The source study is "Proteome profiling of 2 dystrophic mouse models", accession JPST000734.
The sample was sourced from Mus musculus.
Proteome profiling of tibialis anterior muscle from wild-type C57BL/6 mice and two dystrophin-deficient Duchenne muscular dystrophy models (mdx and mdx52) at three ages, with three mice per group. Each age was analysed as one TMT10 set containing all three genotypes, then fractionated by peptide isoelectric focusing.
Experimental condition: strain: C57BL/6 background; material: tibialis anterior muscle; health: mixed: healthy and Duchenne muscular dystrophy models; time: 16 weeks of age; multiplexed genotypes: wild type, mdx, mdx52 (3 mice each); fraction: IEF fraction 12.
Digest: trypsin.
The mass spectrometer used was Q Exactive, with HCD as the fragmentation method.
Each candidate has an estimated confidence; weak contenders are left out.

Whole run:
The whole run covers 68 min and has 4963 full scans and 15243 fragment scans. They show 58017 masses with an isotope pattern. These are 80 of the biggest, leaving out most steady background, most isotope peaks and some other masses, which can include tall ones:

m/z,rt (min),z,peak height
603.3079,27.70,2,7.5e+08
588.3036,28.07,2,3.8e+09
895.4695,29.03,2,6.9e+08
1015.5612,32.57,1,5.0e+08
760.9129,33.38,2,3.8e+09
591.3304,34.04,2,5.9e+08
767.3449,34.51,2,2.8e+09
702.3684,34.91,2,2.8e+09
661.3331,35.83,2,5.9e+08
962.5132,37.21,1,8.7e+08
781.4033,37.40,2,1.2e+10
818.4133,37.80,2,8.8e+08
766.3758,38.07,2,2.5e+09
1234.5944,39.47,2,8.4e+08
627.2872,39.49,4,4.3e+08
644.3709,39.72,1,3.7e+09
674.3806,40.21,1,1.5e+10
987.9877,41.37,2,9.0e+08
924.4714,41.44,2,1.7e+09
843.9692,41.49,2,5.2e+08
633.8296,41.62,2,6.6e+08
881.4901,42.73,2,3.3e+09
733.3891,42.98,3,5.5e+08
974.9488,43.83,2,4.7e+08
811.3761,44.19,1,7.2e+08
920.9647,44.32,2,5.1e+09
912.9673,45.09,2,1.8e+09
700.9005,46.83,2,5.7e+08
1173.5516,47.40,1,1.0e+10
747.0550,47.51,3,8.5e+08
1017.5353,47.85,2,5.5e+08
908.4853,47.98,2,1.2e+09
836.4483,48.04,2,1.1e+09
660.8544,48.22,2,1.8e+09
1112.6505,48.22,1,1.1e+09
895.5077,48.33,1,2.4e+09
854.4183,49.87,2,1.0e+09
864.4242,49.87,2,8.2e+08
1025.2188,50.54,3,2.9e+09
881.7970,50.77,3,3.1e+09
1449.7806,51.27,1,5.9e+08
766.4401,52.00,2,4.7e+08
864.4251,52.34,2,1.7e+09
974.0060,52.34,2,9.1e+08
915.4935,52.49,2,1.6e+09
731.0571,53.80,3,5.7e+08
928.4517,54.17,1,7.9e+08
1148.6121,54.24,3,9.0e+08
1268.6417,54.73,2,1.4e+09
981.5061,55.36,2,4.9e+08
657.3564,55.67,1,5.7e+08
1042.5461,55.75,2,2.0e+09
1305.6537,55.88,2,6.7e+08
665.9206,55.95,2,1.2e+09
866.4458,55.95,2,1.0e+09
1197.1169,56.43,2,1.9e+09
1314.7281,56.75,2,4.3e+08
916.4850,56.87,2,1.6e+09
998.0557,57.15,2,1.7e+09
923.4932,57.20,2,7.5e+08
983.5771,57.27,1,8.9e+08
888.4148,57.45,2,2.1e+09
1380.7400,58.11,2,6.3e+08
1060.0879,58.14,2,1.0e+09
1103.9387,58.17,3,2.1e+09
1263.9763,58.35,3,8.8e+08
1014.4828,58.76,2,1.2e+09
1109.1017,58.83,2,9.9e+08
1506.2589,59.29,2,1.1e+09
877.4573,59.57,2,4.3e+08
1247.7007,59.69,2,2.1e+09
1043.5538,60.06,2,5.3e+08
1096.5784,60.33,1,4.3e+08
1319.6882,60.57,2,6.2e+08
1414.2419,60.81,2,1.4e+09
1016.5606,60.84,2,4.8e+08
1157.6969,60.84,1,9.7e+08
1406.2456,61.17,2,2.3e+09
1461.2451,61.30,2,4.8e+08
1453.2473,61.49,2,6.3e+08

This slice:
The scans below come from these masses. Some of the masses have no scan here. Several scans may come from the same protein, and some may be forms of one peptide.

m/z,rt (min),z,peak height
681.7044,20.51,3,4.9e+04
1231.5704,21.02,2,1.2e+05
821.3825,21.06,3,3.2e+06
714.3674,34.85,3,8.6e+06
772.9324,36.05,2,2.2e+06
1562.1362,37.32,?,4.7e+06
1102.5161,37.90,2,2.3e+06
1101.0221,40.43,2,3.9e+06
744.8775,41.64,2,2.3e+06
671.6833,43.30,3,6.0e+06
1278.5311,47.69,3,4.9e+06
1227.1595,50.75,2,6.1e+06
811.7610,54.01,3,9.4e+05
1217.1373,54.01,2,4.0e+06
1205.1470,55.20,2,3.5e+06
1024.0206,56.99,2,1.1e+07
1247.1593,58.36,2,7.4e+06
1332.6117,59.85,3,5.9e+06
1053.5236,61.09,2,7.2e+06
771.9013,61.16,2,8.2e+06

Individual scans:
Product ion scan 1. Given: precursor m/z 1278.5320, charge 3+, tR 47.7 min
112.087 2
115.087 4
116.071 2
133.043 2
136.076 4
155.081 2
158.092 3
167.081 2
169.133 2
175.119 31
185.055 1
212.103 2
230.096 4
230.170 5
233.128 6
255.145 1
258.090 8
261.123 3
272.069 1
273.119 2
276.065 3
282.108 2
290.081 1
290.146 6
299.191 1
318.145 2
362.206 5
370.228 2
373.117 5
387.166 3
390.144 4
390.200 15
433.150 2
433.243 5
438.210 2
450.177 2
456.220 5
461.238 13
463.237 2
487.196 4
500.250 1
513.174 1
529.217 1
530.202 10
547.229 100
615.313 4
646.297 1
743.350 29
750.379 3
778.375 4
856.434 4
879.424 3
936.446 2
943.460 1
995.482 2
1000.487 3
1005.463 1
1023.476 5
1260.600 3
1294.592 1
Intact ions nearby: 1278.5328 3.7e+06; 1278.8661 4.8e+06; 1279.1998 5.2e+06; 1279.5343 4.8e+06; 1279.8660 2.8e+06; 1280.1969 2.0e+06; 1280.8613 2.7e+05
Proposed sequence: (tmt)-C(cam)APGYTGSPSSPGGSC(cam)QEC(cam)EC(cam)DPYGSLPVPC(cam)DR
Confidence in the match: 0.99
Assigned peaks: 175.12 (y1) | 290.15 (y2) | 450.18 (y3) | 547.23 (y4) | 646.30 (y5) | 743.35 (y6) | 856.43 (y7) | 943.46 (y8) | 1000.49 (y9) | 1260.60 (y11) | 390.20 (b1) | 461.24 (b2) | 615.31 (b4) | 778.38 (b5) | 879.42 (b6) | 936.45 (b7) | 1023.48 (b8) | 1294.59 (b11) | 158.09 (y1-NH3) | 273.12 (y2-NH3) | 433.15 (y3-NH3) | 529.22 (y4-H2O) | 530.20 (y4-NH3) | 1005.46 (b8-H2O) | 362.21 (a1) | 433.24 (a2) | 750.38 (a5) | 995.48 (a8) | 155.08 (int PG) | 212.10 (int PGG) | 230.10 (int PC(cam)-CO) | 233.13 (int PY-CO) | 258.09 (int PC(cam)) | 261.12 (int PY) | 272.07 (int EC(cam)-H2O) | 276.07 (int C(cam)D) | 290.08 (int EC(cam)) | 318.15 (int PGY) | 373.12 (int C(cam)DP) | 112.09 (immonium R-NH3) | 133.04 (immonium C(cam)) | 136.08 (immonium Y) | 230.17 (cleaved tag)

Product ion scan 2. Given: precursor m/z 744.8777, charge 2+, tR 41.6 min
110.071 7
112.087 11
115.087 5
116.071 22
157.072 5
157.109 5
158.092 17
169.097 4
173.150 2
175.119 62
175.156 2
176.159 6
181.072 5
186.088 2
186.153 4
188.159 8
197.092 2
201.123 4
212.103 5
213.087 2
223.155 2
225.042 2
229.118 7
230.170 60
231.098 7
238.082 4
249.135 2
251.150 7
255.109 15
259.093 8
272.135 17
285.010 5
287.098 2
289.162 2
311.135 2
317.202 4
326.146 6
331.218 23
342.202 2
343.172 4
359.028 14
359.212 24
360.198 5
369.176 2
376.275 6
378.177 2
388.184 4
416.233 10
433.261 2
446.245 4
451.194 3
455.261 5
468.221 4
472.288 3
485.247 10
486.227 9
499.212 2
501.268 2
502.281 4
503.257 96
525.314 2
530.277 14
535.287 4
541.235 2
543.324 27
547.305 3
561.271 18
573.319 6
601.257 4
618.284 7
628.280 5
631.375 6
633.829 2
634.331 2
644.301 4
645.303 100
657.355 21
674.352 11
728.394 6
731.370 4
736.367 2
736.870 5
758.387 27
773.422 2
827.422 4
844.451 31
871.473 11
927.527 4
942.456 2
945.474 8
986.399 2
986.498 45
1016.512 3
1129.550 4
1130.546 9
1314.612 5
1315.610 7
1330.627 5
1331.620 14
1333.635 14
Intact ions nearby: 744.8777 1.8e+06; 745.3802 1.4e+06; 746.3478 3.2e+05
Proposed sequence: (tmt)-EGNDILDE(me)ANR
Confidence in the match: 0.90
Assigned peaks: 175.12 (y1) | 289.16 (y2) | 360.20 (y3) | 503.26 (y4) | 618.28 (y5) | 731.37 (y6) | 844.45 (y7) | 1130.55 (y10) | 359.21 (b1) | 416.23 (b2) | 530.28 (b3) | 645.30 (b4) | 758.39 (b5) | 871.47 (b6) | 986.50 (b7) | 1129.55 (b8) | 157.11 (y1-H2O) | 158.09 (y1-NH3) | 272.14 (y2-NH3) | 343.17 (y3-NH3) | 485.25 (y4-H2O) | 486.23 (y4-NH3) | 601.26 (y5-NH3) | 827.42 (y7-NH3) | 942.46 (y8-NH3) | 628.28 (b4-NH3) | 331.22 (a1) | 502.28 (a3) | 736.37 (p-NH3^2+) | 186.09 (int AN) | 201.12 (int DI-CO) | 229.12 (int DI) | 231.10 (int DE(me)-CO) | 259.09 (int DE(me)) | 287.10 (int GND) | 342.20 (int DIL) | 112.09 (immonium R-NH3) | 230.17 (cleaved tag)

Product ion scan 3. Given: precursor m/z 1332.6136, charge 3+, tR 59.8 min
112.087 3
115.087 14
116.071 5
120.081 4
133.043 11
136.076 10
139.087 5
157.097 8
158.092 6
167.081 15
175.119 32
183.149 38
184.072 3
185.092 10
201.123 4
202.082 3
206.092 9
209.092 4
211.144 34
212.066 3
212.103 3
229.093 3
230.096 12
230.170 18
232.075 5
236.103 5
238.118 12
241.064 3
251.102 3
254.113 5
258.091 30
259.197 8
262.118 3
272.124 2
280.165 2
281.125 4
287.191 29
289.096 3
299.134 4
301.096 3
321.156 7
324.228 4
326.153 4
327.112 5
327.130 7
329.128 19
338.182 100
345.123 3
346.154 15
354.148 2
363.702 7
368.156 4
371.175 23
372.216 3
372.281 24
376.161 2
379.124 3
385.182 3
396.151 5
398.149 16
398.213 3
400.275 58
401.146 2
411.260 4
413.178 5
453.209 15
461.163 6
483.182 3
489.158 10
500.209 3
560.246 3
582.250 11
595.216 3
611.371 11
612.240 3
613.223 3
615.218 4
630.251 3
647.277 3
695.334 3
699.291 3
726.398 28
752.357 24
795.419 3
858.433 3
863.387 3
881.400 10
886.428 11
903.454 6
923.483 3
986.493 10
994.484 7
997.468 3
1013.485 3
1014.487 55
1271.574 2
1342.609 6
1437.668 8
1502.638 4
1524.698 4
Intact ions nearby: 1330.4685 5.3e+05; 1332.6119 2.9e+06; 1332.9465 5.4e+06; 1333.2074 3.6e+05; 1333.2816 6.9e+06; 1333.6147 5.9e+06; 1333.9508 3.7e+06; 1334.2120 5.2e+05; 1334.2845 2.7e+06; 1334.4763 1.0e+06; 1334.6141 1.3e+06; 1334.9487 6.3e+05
Proposed sequence: (tmt)-GLPNDC(cam)QPC(cam)AC(cam)PLISPSNNFSPSC(cam)VLEGLEDYR
Confidence in the match: 0.99
Assigned peaks: 175.12 (y1) | 338.18 (y2) | 453.21 (y3) | 582.25 (y4) | 695.33 (y5) | 752.36 (y6) | 881.40 (y7) | 994.48 (y8) | 1437.67 (y12) | 1524.70 (y13) | 287.19 (b1) | 400.28 (b2) | 611.37 (b4) | 726.40 (b5) | 886.43 (b6) | 1014.49 (b7) | 1271.57 (b9) | 1342.61 (b10) | 1502.64 (b11) | 158.09 (y1-NH3) | 321.16 (y2-NH3) | 863.39 (y7-H2O) | 997.47 (b7-NH3) | 259.20 (a1) | 372.28 (a2) | 858.43 (a6) | 986.49 (a7) | 157.10 (int SP-CO) | 167.08 (int SP-H2O) | 183.15 (int LP-CO) | 184.07 (int SN-H2O) | 185.09 (int SP) | 201.12 (int IS) | 202.08 (int SN) | 211.14 (int LP) | 212.10 (int PN) | 229.09 (int NN) | 230.10 (int PC(cam)-CO) | 232.08 (int C(cam)A) | 254.11 (int SPS-H2O) | 258.09 (int PC(cam)) | 262.12 (int NF) | 272.12 (int SPS) | 281.13 (int PSN-H2O) | 289.10 (int C(cam)Q) | 299.13 (int PSN) | 324.23 (int PLI) | 327.11 (int PSC(cam)-H2O) | 327.13 (int PND) | 329.13 (int PC(cam)A) | 345.12 (int PSC(cam)) | 371.18 (int C(cam)PL) | 376.16 (int NNF) | 411.26 (int PLIS) | 413.18 (int PSNN) | 489.16 (int PC(cam)AC(cam)) | 560.25 (int PSNNF) | 615.22 (int PNDC(cam)Q) | 647.28 (int PSNNFS) | 699.29 (int PC(cam)AC(cam)PL) | 112.09 (immonium R-NH3) | 120.08 (immonium F) | 133.04 (immonium C(cam)) | 136.08 (immonium Y) | 230.17 (cleaved tag)

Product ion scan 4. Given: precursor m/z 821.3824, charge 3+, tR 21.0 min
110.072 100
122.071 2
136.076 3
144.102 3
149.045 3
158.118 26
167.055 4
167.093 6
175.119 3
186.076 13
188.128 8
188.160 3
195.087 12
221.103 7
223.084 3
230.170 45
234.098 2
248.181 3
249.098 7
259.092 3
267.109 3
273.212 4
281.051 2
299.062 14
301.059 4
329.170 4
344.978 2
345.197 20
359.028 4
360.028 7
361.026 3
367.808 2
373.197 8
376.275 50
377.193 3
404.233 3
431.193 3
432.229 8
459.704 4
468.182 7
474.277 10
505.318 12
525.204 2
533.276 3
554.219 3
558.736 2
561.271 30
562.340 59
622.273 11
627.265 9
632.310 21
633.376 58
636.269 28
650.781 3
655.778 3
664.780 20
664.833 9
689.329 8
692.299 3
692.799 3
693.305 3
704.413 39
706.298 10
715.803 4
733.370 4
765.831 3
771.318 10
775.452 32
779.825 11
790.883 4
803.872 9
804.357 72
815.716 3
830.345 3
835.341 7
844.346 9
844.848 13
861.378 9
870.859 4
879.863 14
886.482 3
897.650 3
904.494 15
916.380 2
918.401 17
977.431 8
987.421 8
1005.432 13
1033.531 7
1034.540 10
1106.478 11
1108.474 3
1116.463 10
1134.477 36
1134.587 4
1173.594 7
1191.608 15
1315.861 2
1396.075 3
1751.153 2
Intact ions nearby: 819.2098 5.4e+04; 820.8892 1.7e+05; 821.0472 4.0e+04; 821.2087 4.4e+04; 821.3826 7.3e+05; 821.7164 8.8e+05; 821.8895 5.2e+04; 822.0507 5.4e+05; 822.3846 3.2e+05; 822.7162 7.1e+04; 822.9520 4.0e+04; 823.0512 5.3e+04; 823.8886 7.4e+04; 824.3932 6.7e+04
Proposed sequence: (tmt)-DSEAGDGGSEHGTEEAAAGEK(tmt)
Confidence in the match: 0.99
Assigned peaks: 376.28 (y1) | 505.32 (y2) | 562.34 (y3) | 633.38 (y4) | 704.41 (y5) | 775.45 (y6) | 904.49 (y7) | 1033.53 (y8) | 1134.59 (y9) | 1191.61 (y10) | 664.83 (y11^2+) | 345.20 (b1) | 432.23 (b2) | 561.27 (b3) | 632.31 (b4) | 689.33 (b5) | 804.36 (b6) | 861.38 (b7) | 918.40 (b8) | 1005.43 (b9) | 1134.48 (b10) | 636.27 (b11^2+) | 664.78 (b12^2+) | 779.83 (b14^2+) | 844.35 (b15^2+) | 879.86 (b16^2+) | 886.48 (y7-H2O) | 1173.59 (y10-H2O) | 987.42 (b9-H2O) | 1116.46 (b10-H2O) | 627.27 (b11-H2O^2+) | 655.78 (b12-H2O^2+) | 706.30 (b13-H2O^2+) | 835.34 (b15-H2O^2+) | 870.86 (b16-H2O^2+) | 404.23 (a2) | 533.28 (a3) | 977.43 (a9) | 1106.48 (a10) | 167.09 (int HG-CO) | 195.09 (int HG) | 249.10 (int EH-H2O) | 259.09 (int EE) | 267.11 (int EH) | 110.07 (immonium H) | 230.17 (cleaved tag) | 844.85 (b15^2+ iso1) | 1034.54 (y8 iso1)

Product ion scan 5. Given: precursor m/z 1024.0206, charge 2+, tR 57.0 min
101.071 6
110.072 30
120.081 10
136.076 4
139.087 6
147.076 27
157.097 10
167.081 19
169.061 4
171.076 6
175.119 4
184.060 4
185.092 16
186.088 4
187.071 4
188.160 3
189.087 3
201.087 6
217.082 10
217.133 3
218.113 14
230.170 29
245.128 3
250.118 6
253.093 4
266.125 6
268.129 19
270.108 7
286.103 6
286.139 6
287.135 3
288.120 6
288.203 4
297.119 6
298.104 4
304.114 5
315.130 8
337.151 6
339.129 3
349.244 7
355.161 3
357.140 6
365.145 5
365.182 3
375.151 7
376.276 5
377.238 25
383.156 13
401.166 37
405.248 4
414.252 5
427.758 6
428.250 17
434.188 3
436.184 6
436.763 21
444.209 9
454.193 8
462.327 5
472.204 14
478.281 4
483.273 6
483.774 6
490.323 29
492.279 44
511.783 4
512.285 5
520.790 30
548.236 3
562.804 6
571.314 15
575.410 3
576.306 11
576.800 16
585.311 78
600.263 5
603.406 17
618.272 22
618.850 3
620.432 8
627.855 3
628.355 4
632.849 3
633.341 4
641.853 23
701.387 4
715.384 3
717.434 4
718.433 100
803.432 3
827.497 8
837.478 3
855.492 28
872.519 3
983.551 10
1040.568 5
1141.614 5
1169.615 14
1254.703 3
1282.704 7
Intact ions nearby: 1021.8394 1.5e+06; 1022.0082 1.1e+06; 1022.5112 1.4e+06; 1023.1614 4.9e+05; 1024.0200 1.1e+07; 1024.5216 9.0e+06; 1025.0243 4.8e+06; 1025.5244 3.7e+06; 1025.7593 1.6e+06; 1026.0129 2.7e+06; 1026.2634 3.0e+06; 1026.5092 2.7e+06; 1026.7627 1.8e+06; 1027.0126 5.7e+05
Proposed sequence: (tmt)-FLLDHQGELFPSTDAQ
Confidence in the match: 0.99
Assigned peaks: 147.08 (y1) | 218.11 (y2) | 434.19 (y4) | 618.27 (y6) | 377.24 (b1) | 490.32 (b2) | 603.41 (b3) | 718.43 (b4) | 855.49 (b5) | 983.55 (b6) | 1040.57 (b7) | 1169.62 (b8) | 585.31 (b8^2+) | 1282.70 (b9) | 641.85 (b9^2+) | 715.38 (b10^2+) | 201.09 (y2-NH3) | 315.13 (y3-H2O) | 600.26 (y6-H2O) | 837.48 (b5-H2O) | 576.31 (b8-H2O^2+) | 576.80 (b8-NH3^2+) | 632.85 (b9-H2O^2+) | 633.34 (b9-NH3^2+) | 349.24 (a1) | 462.33 (a2) | 575.41 (a3) | 827.50 (a5) | 1141.61 (a8) | 1254.70 (a9) | 157.10 (int PS-CO) | 167.08 (int PS-H2O) | 169.06 (int GE-H2O) | 171.08 (int ST-H2O) | 185.09 (int PS) | 186.09 (int QG) | 187.07 (int GE) | 189.09 (int ST) | 217.08 (int TD) | 217.13 (int FP-CO) | 245.13 (int FP) | 253.09 (int DH) | 266.13 (int HQ) | 268.13 (int PST-H2O) | 270.11 (int TDA-H2O) | 286.10 (int STD-H2O) | 286.14 (int PST) | 288.12 (int TDA) | 304.11 (int STD) | 375.15 (int STDA) | 401.17 (int PSTD) | 472.20 (int PSTDA) | 101.07 (immonium Q) | 110.07 (immonium H) | 120.08 (immonium F) | 230.17 (cleaved tag)

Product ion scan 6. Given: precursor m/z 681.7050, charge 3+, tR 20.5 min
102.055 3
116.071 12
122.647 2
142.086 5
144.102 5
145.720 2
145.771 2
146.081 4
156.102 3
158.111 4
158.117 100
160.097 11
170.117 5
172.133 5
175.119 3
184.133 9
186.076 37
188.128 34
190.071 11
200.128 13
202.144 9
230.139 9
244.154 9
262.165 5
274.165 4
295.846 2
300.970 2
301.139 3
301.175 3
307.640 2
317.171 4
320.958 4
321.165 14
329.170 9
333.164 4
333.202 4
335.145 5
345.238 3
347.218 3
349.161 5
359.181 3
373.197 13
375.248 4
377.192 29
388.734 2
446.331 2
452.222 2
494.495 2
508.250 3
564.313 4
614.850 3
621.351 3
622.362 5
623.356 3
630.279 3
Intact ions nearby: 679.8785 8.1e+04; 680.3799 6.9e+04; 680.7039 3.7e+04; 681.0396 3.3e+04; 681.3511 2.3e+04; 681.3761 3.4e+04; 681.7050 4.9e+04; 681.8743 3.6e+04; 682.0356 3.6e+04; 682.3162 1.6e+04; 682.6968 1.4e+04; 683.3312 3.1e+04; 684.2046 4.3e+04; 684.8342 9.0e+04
Proposed sequence: no confident match

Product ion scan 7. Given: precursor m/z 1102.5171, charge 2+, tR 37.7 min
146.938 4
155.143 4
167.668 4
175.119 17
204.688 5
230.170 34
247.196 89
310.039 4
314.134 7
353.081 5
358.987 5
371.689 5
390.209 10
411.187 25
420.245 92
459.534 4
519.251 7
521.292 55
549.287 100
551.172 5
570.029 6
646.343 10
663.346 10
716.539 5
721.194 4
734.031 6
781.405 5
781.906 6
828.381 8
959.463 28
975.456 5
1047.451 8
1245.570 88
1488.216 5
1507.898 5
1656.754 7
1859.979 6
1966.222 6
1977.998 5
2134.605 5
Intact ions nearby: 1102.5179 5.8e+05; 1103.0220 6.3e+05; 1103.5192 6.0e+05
Proposed sequence: (tmt)-W(kyn)EPPTDPSSGPATEESQR
Confidence in the match: 0.40
Assigned peaks: 175.12 (y1) | 390.21 (y3) | 519.25 (y4) | 1245.57 (y12) | 828.38 (y16^2+) | 420.25 (b1) | 549.29 (b2) | 646.34 (b3) | 959.46 (b6) | 521.29 (a2) | 314.13 (int PTD) | 411.19 (int PPTD) | 230.17 (cleaved tag)

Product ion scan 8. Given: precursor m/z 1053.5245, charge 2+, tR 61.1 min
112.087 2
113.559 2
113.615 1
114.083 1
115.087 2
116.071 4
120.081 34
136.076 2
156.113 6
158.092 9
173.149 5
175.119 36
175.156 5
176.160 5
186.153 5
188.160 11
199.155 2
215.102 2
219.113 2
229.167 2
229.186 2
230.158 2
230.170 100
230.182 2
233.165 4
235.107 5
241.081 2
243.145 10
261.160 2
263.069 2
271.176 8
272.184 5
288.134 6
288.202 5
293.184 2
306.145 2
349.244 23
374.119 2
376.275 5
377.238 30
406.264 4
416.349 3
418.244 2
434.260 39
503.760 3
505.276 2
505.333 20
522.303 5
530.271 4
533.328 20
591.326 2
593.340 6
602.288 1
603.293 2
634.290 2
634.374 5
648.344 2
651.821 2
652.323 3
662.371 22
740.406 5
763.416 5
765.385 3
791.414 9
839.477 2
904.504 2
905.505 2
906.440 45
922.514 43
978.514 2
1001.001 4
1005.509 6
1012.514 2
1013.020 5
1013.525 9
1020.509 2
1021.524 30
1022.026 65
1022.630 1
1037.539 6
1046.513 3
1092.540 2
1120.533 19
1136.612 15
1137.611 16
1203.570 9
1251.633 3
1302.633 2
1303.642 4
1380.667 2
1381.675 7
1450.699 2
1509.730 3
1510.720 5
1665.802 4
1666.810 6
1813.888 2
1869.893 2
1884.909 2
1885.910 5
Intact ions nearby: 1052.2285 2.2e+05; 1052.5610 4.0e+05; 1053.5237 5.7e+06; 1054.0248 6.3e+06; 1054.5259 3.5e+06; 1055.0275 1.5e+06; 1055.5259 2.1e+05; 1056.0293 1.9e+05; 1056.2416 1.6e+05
Proposed sequence: (tmt)-FGVEQ(deam)DVDM(ox)VFASFIR
Confidence in the match: 0.99
Assigned peaks: 175.12 (y1) | 288.20 (y2) | 522.30 (y4) | 593.34 (y5) | 740.41 (y6) | 839.48 (y7) | 377.24 (b1) | 434.26 (b2) | 533.33 (b3) | 662.37 (b4) | 791.41 (b5) | 906.44 (b6) | 1005.51 (b7) | 1120.53 (b8) | 158.09 (y1-NH3) | 271.18 (y2-NH3) | 418.24 (y3-NH3) | 505.28 (y4-NH3) | 922.51 (y8-CH4SO) | 1037.54 (y9-CH4SO) | 1136.61 (y10-CH4SO) | 1251.63 (y11-CH4SO) | 1509.73 (y13-CH4SO) | 1665.80 (y15-CH4SO) | 1203.57 (b9-CH4SO) | 1302.63 (b10-CH4SO) | 349.24 (a1) | 406.26 (a2) | 505.33 (a3) | 634.37 (a4) | 763.42 (a5) | 1092.54 (a8) | 1021.52 (p-CH4SO^2+) | 215.10 (int DV) | 219.11 (int FA) | 233.17 (int FI-CO) | 235.11 (int SF) | 261.16 (int FI) | 263.07 (int DM(ox)) | 288.13 (int FAS-H2O) | 306.15 (int FAS) | 374.12 (int EQ(deam)D) | 112.09 (immonium R-NH3) | 120.08 (immonium F) | 230.17 (cleaved tag) | 1022.03 (p-CH4SO^2+ iso1) | 1137.61 (y10-CH4SO iso1) | 1666.81 (y15-CH4SO iso1)

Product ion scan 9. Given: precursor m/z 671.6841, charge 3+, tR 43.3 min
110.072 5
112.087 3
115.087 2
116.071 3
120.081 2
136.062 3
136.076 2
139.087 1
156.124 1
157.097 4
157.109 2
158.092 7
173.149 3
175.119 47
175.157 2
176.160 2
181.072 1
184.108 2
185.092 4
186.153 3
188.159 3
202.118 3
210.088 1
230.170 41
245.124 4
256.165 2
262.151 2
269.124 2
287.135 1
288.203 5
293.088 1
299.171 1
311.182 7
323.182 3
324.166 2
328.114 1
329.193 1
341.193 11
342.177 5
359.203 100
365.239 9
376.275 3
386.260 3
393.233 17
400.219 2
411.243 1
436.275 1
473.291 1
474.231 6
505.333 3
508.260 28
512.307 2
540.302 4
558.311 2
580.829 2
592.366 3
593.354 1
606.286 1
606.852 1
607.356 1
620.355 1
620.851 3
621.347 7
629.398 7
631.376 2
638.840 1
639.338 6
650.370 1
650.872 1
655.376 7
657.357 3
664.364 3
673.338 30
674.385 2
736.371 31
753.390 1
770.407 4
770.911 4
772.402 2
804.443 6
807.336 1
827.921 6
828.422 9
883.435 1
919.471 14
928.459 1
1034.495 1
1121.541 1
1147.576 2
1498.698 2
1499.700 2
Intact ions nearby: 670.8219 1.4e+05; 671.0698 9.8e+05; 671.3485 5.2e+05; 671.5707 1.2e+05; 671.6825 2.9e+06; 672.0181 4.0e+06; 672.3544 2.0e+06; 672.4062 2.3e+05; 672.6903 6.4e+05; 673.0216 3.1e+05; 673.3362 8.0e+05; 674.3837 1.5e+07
Proposed sequence: (tmt)-YDLDFK(tmt)SPDDPSR
Confidence in the match: 0.99
Assigned peaks: 175.12 (y1) | 262.15 (y2) | 359.20 (y3) | 474.23 (y4) | 639.34 (y9^2+) | 753.39 (y11^2+) | 393.23 (b1) | 508.26 (b2) | 621.35 (b3) | 736.37 (b4) | 883.44 (b5) | 620.85 (b6^2+) | 664.36 (b7^2+) | 770.41 (b9^2+) | 827.92 (b10^2+) | 157.11 (y1-H2O) | 158.09 (y1-NH3) | 245.12 (y2-NH3) | 341.19 (y3-H2O) | 342.18 (y3-NH3) | 365.24 (a1) | 593.35 (a3) | 157.10 (int SP-CO) | 185.09 (int SP) | 328.11 (int PDD) | 505.33 (int FK(tmt)) | 592.37 (int FK(tmt)S) | 620.36 (int DFK(tmt)) | 112.09 (immonium R-NH3) | 120.08 (immonium F) | 136.08 (immonium Y) | 230.17 (cleaved tag) | 770.91 (b9^2+ iso1) | 828.42 (b10^2+ iso1)

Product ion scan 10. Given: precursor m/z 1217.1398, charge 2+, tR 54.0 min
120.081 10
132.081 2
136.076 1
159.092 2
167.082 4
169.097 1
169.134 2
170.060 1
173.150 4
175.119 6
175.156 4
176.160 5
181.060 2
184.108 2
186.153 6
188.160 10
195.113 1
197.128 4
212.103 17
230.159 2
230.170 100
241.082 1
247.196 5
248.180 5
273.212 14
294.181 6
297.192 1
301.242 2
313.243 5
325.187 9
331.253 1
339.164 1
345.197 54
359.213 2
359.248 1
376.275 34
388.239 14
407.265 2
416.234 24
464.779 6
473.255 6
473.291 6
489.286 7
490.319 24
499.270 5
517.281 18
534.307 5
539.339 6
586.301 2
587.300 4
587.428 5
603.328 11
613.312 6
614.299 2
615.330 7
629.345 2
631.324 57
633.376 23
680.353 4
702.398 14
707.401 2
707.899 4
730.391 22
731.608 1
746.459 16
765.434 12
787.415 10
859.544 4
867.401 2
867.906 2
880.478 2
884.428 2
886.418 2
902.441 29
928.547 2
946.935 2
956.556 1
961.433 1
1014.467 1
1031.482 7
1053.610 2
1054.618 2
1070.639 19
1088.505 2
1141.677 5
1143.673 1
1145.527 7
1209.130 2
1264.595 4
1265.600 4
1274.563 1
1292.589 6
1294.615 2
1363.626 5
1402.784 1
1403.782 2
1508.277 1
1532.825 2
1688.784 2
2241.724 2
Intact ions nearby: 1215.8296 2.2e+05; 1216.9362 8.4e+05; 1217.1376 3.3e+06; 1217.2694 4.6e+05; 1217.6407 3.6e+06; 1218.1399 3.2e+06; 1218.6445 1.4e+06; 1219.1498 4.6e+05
Proposed sequence: (tmt)-DATNVGDEGGFAPNILE(me)NK(tmt)
Confidence in the match: 0.90
Assigned peaks: 376.28 (y1) | 490.32 (y2) | 633.38 (y3) | 746.46 (y4) | 859.54 (y5) | 1070.64 (y7) | 1141.68 (y8) | 1402.78 (y11) | 345.20 (b1) | 416.23 (b2) | 517.28 (b3) | 631.32 (b4) | 730.39 (b5) | 787.42 (b6) | 902.44 (b7) | 1031.48 (b8) | 1088.51 (b9) | 1145.53 (b10) | 1292.59 (b11) | 1363.63 (b12) | 359.25 (y1-NH3) | 473.29 (y2-NH3) | 956.56 (y6-NH3) | 1053.61 (y7-NH3) | 499.27 (b3-H2O) | 613.31 (b4-H2O) | 614.30 (b4-NH3) | 884.43 (b7-H2O) | 388.24 (a2) | 489.29 (a3) | 603.33 (a4) | 702.40 (a5) | 1264.60 (a11) | 169.10 (int AP) | 184.11 (int PN-CO) | 212.10 (int PN) | 325.19 (int PNI) | 120.08 (immonium F) | 230.17 (cleaved tag) | 1054.62 (y7-NH3 iso1) | 1265.60 (a11 iso1) | 1403.78 (y11 iso1)

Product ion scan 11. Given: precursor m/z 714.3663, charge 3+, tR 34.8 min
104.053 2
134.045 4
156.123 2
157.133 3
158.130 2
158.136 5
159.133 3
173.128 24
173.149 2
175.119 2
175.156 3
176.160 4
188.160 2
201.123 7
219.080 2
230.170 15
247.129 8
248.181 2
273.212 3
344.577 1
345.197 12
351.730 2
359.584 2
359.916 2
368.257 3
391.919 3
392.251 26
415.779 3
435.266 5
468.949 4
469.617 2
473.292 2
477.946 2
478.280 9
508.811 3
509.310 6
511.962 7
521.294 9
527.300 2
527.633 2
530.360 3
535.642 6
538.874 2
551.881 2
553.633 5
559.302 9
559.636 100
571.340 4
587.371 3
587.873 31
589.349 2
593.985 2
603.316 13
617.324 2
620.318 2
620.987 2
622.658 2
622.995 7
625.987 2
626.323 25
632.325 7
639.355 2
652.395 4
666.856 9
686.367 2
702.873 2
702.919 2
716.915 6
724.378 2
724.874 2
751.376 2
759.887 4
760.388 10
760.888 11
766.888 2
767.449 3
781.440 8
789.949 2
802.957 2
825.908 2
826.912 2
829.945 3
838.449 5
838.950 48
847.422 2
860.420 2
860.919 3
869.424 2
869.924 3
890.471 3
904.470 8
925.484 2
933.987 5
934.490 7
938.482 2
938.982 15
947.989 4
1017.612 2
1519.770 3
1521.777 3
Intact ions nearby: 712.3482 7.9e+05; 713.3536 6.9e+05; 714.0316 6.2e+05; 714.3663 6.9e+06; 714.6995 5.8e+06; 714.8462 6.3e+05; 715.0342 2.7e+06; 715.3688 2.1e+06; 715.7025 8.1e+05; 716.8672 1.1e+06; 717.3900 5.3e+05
Proposed sequence: (tmt)-DK(tmt)K(tmt)DEEEDMSLD
Confidence in the match: 0.99
Assigned peaks: 134.05 (y1) | 247.13 (y2) | 345.20 (b1) | 351.73 (b2^2+) | 530.36 (b3^2+) | 587.87 (b4^2+) | 652.40 (b5^2+) | 716.92 (b6^2+) | 781.44 (b7^2+) | 838.95 (b8^2+) | 904.47 (b9^2+) | 947.99 (b10^2+) | 829.95 (b8-H2O^2+) | 938.98 (b10-H2O^2+) | 104.05 (immonium M) | 230.17 (cleaved tag)

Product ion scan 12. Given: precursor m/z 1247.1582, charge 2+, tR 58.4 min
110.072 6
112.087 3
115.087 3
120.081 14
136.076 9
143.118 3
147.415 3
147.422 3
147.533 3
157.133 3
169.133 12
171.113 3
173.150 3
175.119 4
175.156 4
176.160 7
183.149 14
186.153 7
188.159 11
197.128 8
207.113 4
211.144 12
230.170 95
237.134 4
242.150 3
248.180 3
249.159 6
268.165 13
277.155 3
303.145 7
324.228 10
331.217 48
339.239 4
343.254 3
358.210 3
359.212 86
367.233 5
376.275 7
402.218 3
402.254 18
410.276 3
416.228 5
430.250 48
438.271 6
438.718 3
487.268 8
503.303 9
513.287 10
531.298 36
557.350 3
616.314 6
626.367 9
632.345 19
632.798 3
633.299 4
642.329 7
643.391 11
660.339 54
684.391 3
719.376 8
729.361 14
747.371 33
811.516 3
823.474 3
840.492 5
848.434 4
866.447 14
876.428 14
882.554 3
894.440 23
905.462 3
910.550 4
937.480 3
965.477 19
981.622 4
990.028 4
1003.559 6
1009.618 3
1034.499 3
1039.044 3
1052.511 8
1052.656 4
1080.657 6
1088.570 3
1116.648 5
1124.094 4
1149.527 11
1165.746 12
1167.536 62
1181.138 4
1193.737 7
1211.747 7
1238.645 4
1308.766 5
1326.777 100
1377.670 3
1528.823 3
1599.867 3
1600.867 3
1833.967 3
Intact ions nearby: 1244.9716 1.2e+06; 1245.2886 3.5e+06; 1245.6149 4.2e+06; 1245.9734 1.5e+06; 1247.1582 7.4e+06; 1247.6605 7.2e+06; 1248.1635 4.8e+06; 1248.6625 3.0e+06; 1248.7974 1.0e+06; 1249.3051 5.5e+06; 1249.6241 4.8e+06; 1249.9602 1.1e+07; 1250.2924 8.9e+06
Proposed sequence: (tmt)-EATESFASDPILYRPVAVALD
Confidence in the match: 0.99
Assigned peaks: 684.39 (y7) | 840.49 (y8) | 1003.56 (y9) | 1116.65 (y10) | 1326.78 (y12) | 1528.82 (y14) | 1599.87 (y15) | 1833.97 (y17) | 359.21 (b1) | 430.25 (b2) | 531.30 (b3) | 660.34 (b4) | 747.37 (b5) | 894.44 (b6) | 965.48 (b7) | 1052.51 (b8) | 1167.54 (b9) | 1377.67 (b11) | 905.46 (b14^2+) | 1039.04 (b17^2+) | 1088.57 (b18^2+) | 1124.09 (b19^2+) | 823.47 (y8-NH3) | 1308.77 (y12-H2O) | 513.29 (b3-H2O) | 642.33 (b4-H2O) | 729.36 (b5-H2O) | 876.43 (b6-H2O) | 1034.50 (b8-H2O) | 1149.53 (b9-H2O) | 331.22 (a1) | 402.25 (a2) | 503.30 (a3) | 632.35 (a4) | 719.38 (a5) | 866.45 (a6) | 937.48 (a7) | 1238.65 (p-NH3^2+) | 143.12 (int VA-CO) | 169.13 (int PV-CO) | 171.11 (int VA) | 183.15 (int PI-CO) | 197.13 (int PV) | 211.14 (int PI) | 242.15 (int AVA) | 249.16 (int LY-CO) | 268.17 (int PVA) | 277.16 (int LY) | 324.23 (int PIL) | 367.23 (int PVAV) | 438.27 (int PVAVA) | 643.39 (int PILYR) | 112.09 (immonium R-NH3) | 120.08 (immonium F) | 136.08 (immonium Y) | 230.17 (cleaved tag) | 1600.87 (y15 iso1)

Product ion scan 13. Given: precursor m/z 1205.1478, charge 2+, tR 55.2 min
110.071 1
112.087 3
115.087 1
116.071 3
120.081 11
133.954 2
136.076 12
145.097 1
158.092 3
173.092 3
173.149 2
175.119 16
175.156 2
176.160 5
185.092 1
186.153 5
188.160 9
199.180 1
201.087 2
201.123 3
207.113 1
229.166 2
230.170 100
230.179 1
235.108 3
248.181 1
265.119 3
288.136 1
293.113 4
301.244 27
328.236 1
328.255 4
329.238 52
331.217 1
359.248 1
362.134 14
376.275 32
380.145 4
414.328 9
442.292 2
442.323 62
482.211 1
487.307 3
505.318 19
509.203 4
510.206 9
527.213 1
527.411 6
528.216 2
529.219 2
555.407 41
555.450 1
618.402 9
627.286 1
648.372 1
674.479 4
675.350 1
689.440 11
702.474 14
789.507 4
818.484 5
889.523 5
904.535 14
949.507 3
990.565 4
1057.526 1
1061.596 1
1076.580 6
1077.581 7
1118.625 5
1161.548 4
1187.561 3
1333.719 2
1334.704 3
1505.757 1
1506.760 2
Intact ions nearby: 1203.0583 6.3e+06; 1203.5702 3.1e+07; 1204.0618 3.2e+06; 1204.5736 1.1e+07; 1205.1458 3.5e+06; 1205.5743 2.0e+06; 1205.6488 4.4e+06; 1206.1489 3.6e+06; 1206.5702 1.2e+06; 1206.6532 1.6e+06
Proposed sequence: (tmt)-VLLFSDGN(deam)SQGATAEAIEK(tmt)
Confidence in the match: 0.95
Assigned peaks: 376.28 (y1) | 505.32 (y2) | 618.40 (y3) | 689.44 (y4) | 818.48 (y5) | 889.52 (y6) | 990.57 (y7) | 1061.60 (y8) | 1118.63 (y9) | 1333.72 (y11) | 1505.76 (y13) | 329.24 (b1) | 442.32 (b2) | 555.41 (b3) | 702.47 (b4) | 789.51 (b5) | 904.54 (b6) | 1076.58 (b8) | 359.25 (y1-NH3) | 487.31 (y2-H2O) | 301.24 (a1) | 414.33 (a2) | 527.41 (a3) | 674.48 (a4) | 145.10 (int AT-CO) | 173.09 (int AT) | 201.09 (int AE) | 207.11 (int FS-CO) | 235.11 (int FS) | 120.08 (immonium F) | 230.17 (cleaved tag) | 1077.58 (b8 iso1) | 1506.76 (y13 iso1)

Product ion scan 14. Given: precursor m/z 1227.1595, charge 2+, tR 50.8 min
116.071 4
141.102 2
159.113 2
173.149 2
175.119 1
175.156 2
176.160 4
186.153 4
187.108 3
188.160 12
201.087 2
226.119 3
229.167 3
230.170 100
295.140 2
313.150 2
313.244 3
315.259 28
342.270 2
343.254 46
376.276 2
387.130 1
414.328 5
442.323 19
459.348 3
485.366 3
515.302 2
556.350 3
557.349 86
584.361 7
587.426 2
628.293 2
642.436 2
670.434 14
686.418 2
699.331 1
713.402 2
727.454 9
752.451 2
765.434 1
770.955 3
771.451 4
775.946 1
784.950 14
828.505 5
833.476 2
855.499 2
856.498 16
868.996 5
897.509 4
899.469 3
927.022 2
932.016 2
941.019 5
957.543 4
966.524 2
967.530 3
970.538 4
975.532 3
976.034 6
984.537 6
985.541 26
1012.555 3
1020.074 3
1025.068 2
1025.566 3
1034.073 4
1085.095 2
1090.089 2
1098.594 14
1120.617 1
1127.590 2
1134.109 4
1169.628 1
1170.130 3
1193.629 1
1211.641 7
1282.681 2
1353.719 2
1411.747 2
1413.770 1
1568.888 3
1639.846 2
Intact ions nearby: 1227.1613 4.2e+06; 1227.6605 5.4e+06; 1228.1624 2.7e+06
Proposed sequence: (tmt)-IVDLGEEPEK(tmt)PAGSSVEAAP
Confidence in the match: 0.99
Assigned peaks: 116.07 (y1) | 187.11 (y2) | 343.25 (b1) | 442.32 (b2) | 557.35 (b3) | 670.43 (b4) | 727.45 (b5) | 856.50 (b6) | 985.54 (b7) | 1211.64 (b9) | 1568.89 (b10) | 784.95 (b10^2+) | 833.48 (b11^2+) | 869.00 (b12^2+) | 897.51 (b13^2+) | 941.02 (b14^2+) | 984.54 (b15^2+) | 1034.07 (b16^2+) | 1098.59 (b17^2+) | 1134.11 (b18^2+) | 1169.63 (b19^2+) | 699.33 (y8-H2O) | 1353.72 (y12-H2O) | 967.53 (b7-H2O) | 1193.63 (b9-H2O) | 775.95 (b10-H2O^2+) | 932.02 (b14-H2O^2+) | 975.53 (b15-H2O^2+) | 1025.07 (b16-H2O^2+) | 1025.57 (b16-NH3^2+) | 1090.09 (b17-NH3^2+) | 315.26 (a1) | 414.33 (a2) | 642.44 (a4) | 828.51 (a6) | 957.54 (a7) | 201.09 (int EA) | 226.12 (int PAG) | 313.15 (int PAGS) | 584.36 (int PEK(tmt)) | 713.40 (int EPEK(tmt)) | 752.45 (int PEK(tmt)PA) | 230.17 (cleaved tag) | 976.03 (b15-H2O^2+ iso1) | 1170.13 (b19^2+ iso1)

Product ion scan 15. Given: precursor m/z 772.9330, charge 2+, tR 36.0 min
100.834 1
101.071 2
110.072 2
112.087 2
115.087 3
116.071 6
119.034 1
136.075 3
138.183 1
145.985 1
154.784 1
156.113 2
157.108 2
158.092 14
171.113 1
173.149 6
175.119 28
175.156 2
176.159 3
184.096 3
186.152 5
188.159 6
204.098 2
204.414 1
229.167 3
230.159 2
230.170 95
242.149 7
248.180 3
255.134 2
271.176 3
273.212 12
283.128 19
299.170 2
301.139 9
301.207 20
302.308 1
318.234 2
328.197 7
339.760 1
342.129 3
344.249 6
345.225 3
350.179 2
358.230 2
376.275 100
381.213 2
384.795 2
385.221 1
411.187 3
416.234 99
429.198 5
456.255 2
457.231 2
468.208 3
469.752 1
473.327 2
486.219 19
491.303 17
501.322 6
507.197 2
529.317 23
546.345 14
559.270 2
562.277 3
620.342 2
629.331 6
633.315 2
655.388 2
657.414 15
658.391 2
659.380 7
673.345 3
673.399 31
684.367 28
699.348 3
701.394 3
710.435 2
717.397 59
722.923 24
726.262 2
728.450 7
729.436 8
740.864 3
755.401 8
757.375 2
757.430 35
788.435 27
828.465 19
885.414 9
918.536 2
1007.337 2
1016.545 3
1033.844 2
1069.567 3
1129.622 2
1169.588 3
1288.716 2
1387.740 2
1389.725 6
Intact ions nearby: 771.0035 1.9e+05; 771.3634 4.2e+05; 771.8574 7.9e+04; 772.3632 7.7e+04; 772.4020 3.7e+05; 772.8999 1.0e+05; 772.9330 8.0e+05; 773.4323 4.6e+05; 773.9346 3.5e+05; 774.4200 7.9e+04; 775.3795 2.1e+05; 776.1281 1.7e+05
Proposed sequence: (tmt)-ADIK(succ)APEDK(tmt)
Confidence in the match: 0.90
Assigned peaks: 376.28 (y1) | 491.30 (y2) | 620.34 (y3) | 717.40 (y4) | 788.44 (y5) | 1016.55 (y6) | 1129.62 (y7) | 301.21 (b1) | 416.23 (b2) | 529.32 (b3) | 757.43 (b4) | 828.47 (b5) | 1169.59 (b8) | 273.21 (a1) | 501.32 (a3) | 729.44 (a4) | 342.13 (int PED) | 457.23 (int DIK(succ)) | 230.17 (cleaved tag)

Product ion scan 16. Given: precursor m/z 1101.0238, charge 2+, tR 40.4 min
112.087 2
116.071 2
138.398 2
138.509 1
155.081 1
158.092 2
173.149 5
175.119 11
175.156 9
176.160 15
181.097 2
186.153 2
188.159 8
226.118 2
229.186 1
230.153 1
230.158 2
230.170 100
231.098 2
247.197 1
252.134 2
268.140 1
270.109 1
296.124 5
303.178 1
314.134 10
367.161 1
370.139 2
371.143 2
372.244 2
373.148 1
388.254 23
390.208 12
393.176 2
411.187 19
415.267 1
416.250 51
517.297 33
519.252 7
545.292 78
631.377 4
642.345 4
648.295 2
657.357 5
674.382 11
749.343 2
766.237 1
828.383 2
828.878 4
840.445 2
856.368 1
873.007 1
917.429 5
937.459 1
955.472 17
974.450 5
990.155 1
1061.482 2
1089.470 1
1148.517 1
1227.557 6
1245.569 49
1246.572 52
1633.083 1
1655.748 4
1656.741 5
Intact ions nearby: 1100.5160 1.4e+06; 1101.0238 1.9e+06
Proposed sequence: (tmt)-WEPPTDPSSGPATEESQR as its M+1 isotope
Confidence in the match: 0.99
Assigned peaks: 175.12 (y1) | 303.18 (y2) | 390.21 (y3) | 519.25 (y4) | 648.30 (y5) | 749.34 (y6) | 917.43 (y8) | 974.45 (y9) | 1061.48 (y10) | 1148.52 (y11) | 1245.57 (y12) | 1655.75 (y16) | 828.38 (y16^2+) | 416.25 (b1) | 545.29 (b2) | 642.35 (b3) | 840.45 (b5) | 955.47 (b6) | 158.09 (y1-NH3) | 1227.56 (y12-H2O) | 937.46 (b6-H2O) | 388.25 (a1) | 517.30 (a2) | 155.08 (int GP) | 226.12 (int GPA) | 231.10 (int TE) | 296.12 (int PTD-H2O) | 314.13 (int PTD) | 411.19 (int PPTD) | 112.09 (immonium R-NH3) | 230.17 (cleaved tag) | 828.88 (y16^2+ iso1) | 1246.57 (y12 iso1) | 1656.74 (y16 iso1)

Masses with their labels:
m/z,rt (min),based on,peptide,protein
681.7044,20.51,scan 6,unassigned,-
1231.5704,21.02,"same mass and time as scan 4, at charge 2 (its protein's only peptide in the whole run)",(tmt)-DSEAGDGGSEHGTEEAAAGEK(tmt),Styxl2 (rests on one peptide)
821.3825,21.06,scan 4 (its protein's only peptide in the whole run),(tmt)-DSEAGDGGSEHGTEEAAAGEK(tmt),Styxl2 (rests on one peptide)
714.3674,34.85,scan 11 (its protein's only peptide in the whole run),(tmt)-DK(tmt)K(tmt)DEEEDMSLD,Adrm1 (rests on one peptide)
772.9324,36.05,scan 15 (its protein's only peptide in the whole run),(tmt)-ADIK(succ)APEDK(tmt),Atp5f1c (rests on one peptide)
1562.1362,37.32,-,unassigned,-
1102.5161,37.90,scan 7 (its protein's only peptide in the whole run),(tmt)-W(kyn)EPPTDPSSGPATEESQR (only a guess),"Xirp1, if the peptide is right (rests on one peptide)"
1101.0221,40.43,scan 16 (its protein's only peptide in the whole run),(tmt)-WEPPTDPSSGPATEESQR as its M+1 isotope,Xirp1 (rests on one peptide)
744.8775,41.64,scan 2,(tmt)-EGNDILDE(me)ANR,Lama2
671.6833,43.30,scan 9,(tmt)-YDLDFK(tmt)SPDDPSR,Eno1
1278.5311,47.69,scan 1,(tmt)-C(cam)APGYTGSPSSPGGSC(cam)QEC(cam)EC(cam)DPYGSLPVPC(cam)DR,Lama2
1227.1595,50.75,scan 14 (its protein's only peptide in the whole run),(tmt)-IVDLGEEPEK(tmt)PAGSSVEAAP,Trim16 (rests on one peptide)
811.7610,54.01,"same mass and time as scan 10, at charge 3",(tmt)-DATNVGDEGGFAPNILE(me)NK(tmt),Eno1
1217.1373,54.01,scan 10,(tmt)-DATNVGDEGGFAPNILE(me)NK(tmt),Eno1
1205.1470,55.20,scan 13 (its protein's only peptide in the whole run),(tmt)-VLLFSDGN(deam)SQGATAEAIEK(tmt),Col6a1 (rests on one peptide)
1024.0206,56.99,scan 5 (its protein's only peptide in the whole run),(tmt)-FLLDHQGELFPSTDAQ,Arhgap1 (rests on one peptide)
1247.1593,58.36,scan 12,(tmt)-EATESFASDPILYRPVAVALD,Pkm
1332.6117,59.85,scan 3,(tmt)-GLPNDC(cam)QPC(cam)AC(cam)PLISPSNNFSPSC(cam)VLEGLEDYR,Lama2
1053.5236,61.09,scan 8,(tmt)-FGVEQ(deam)DVDM(ox)VFASFIR,Pkm
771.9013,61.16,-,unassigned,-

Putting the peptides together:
- Scans 1, 2 and 3: 3 peptides of Laminin subunit alpha-2 (Lama2, Q60675). These scans cover residues 1457-1489, 1505-1537 and 1830-1840 of its 3118 residues.
- Scans 8 and 12: 2 peptides of Pyruvate kinase PKM (Pkm, P52480). These scans cover residues 93-113 and 231-246 of its 531 residues.
- Scans 9 and 10: 2 peptides of Alpha-enolase (Eno1, P17182). These scans cover residues 203-221 and 257-269 of its 434 residues.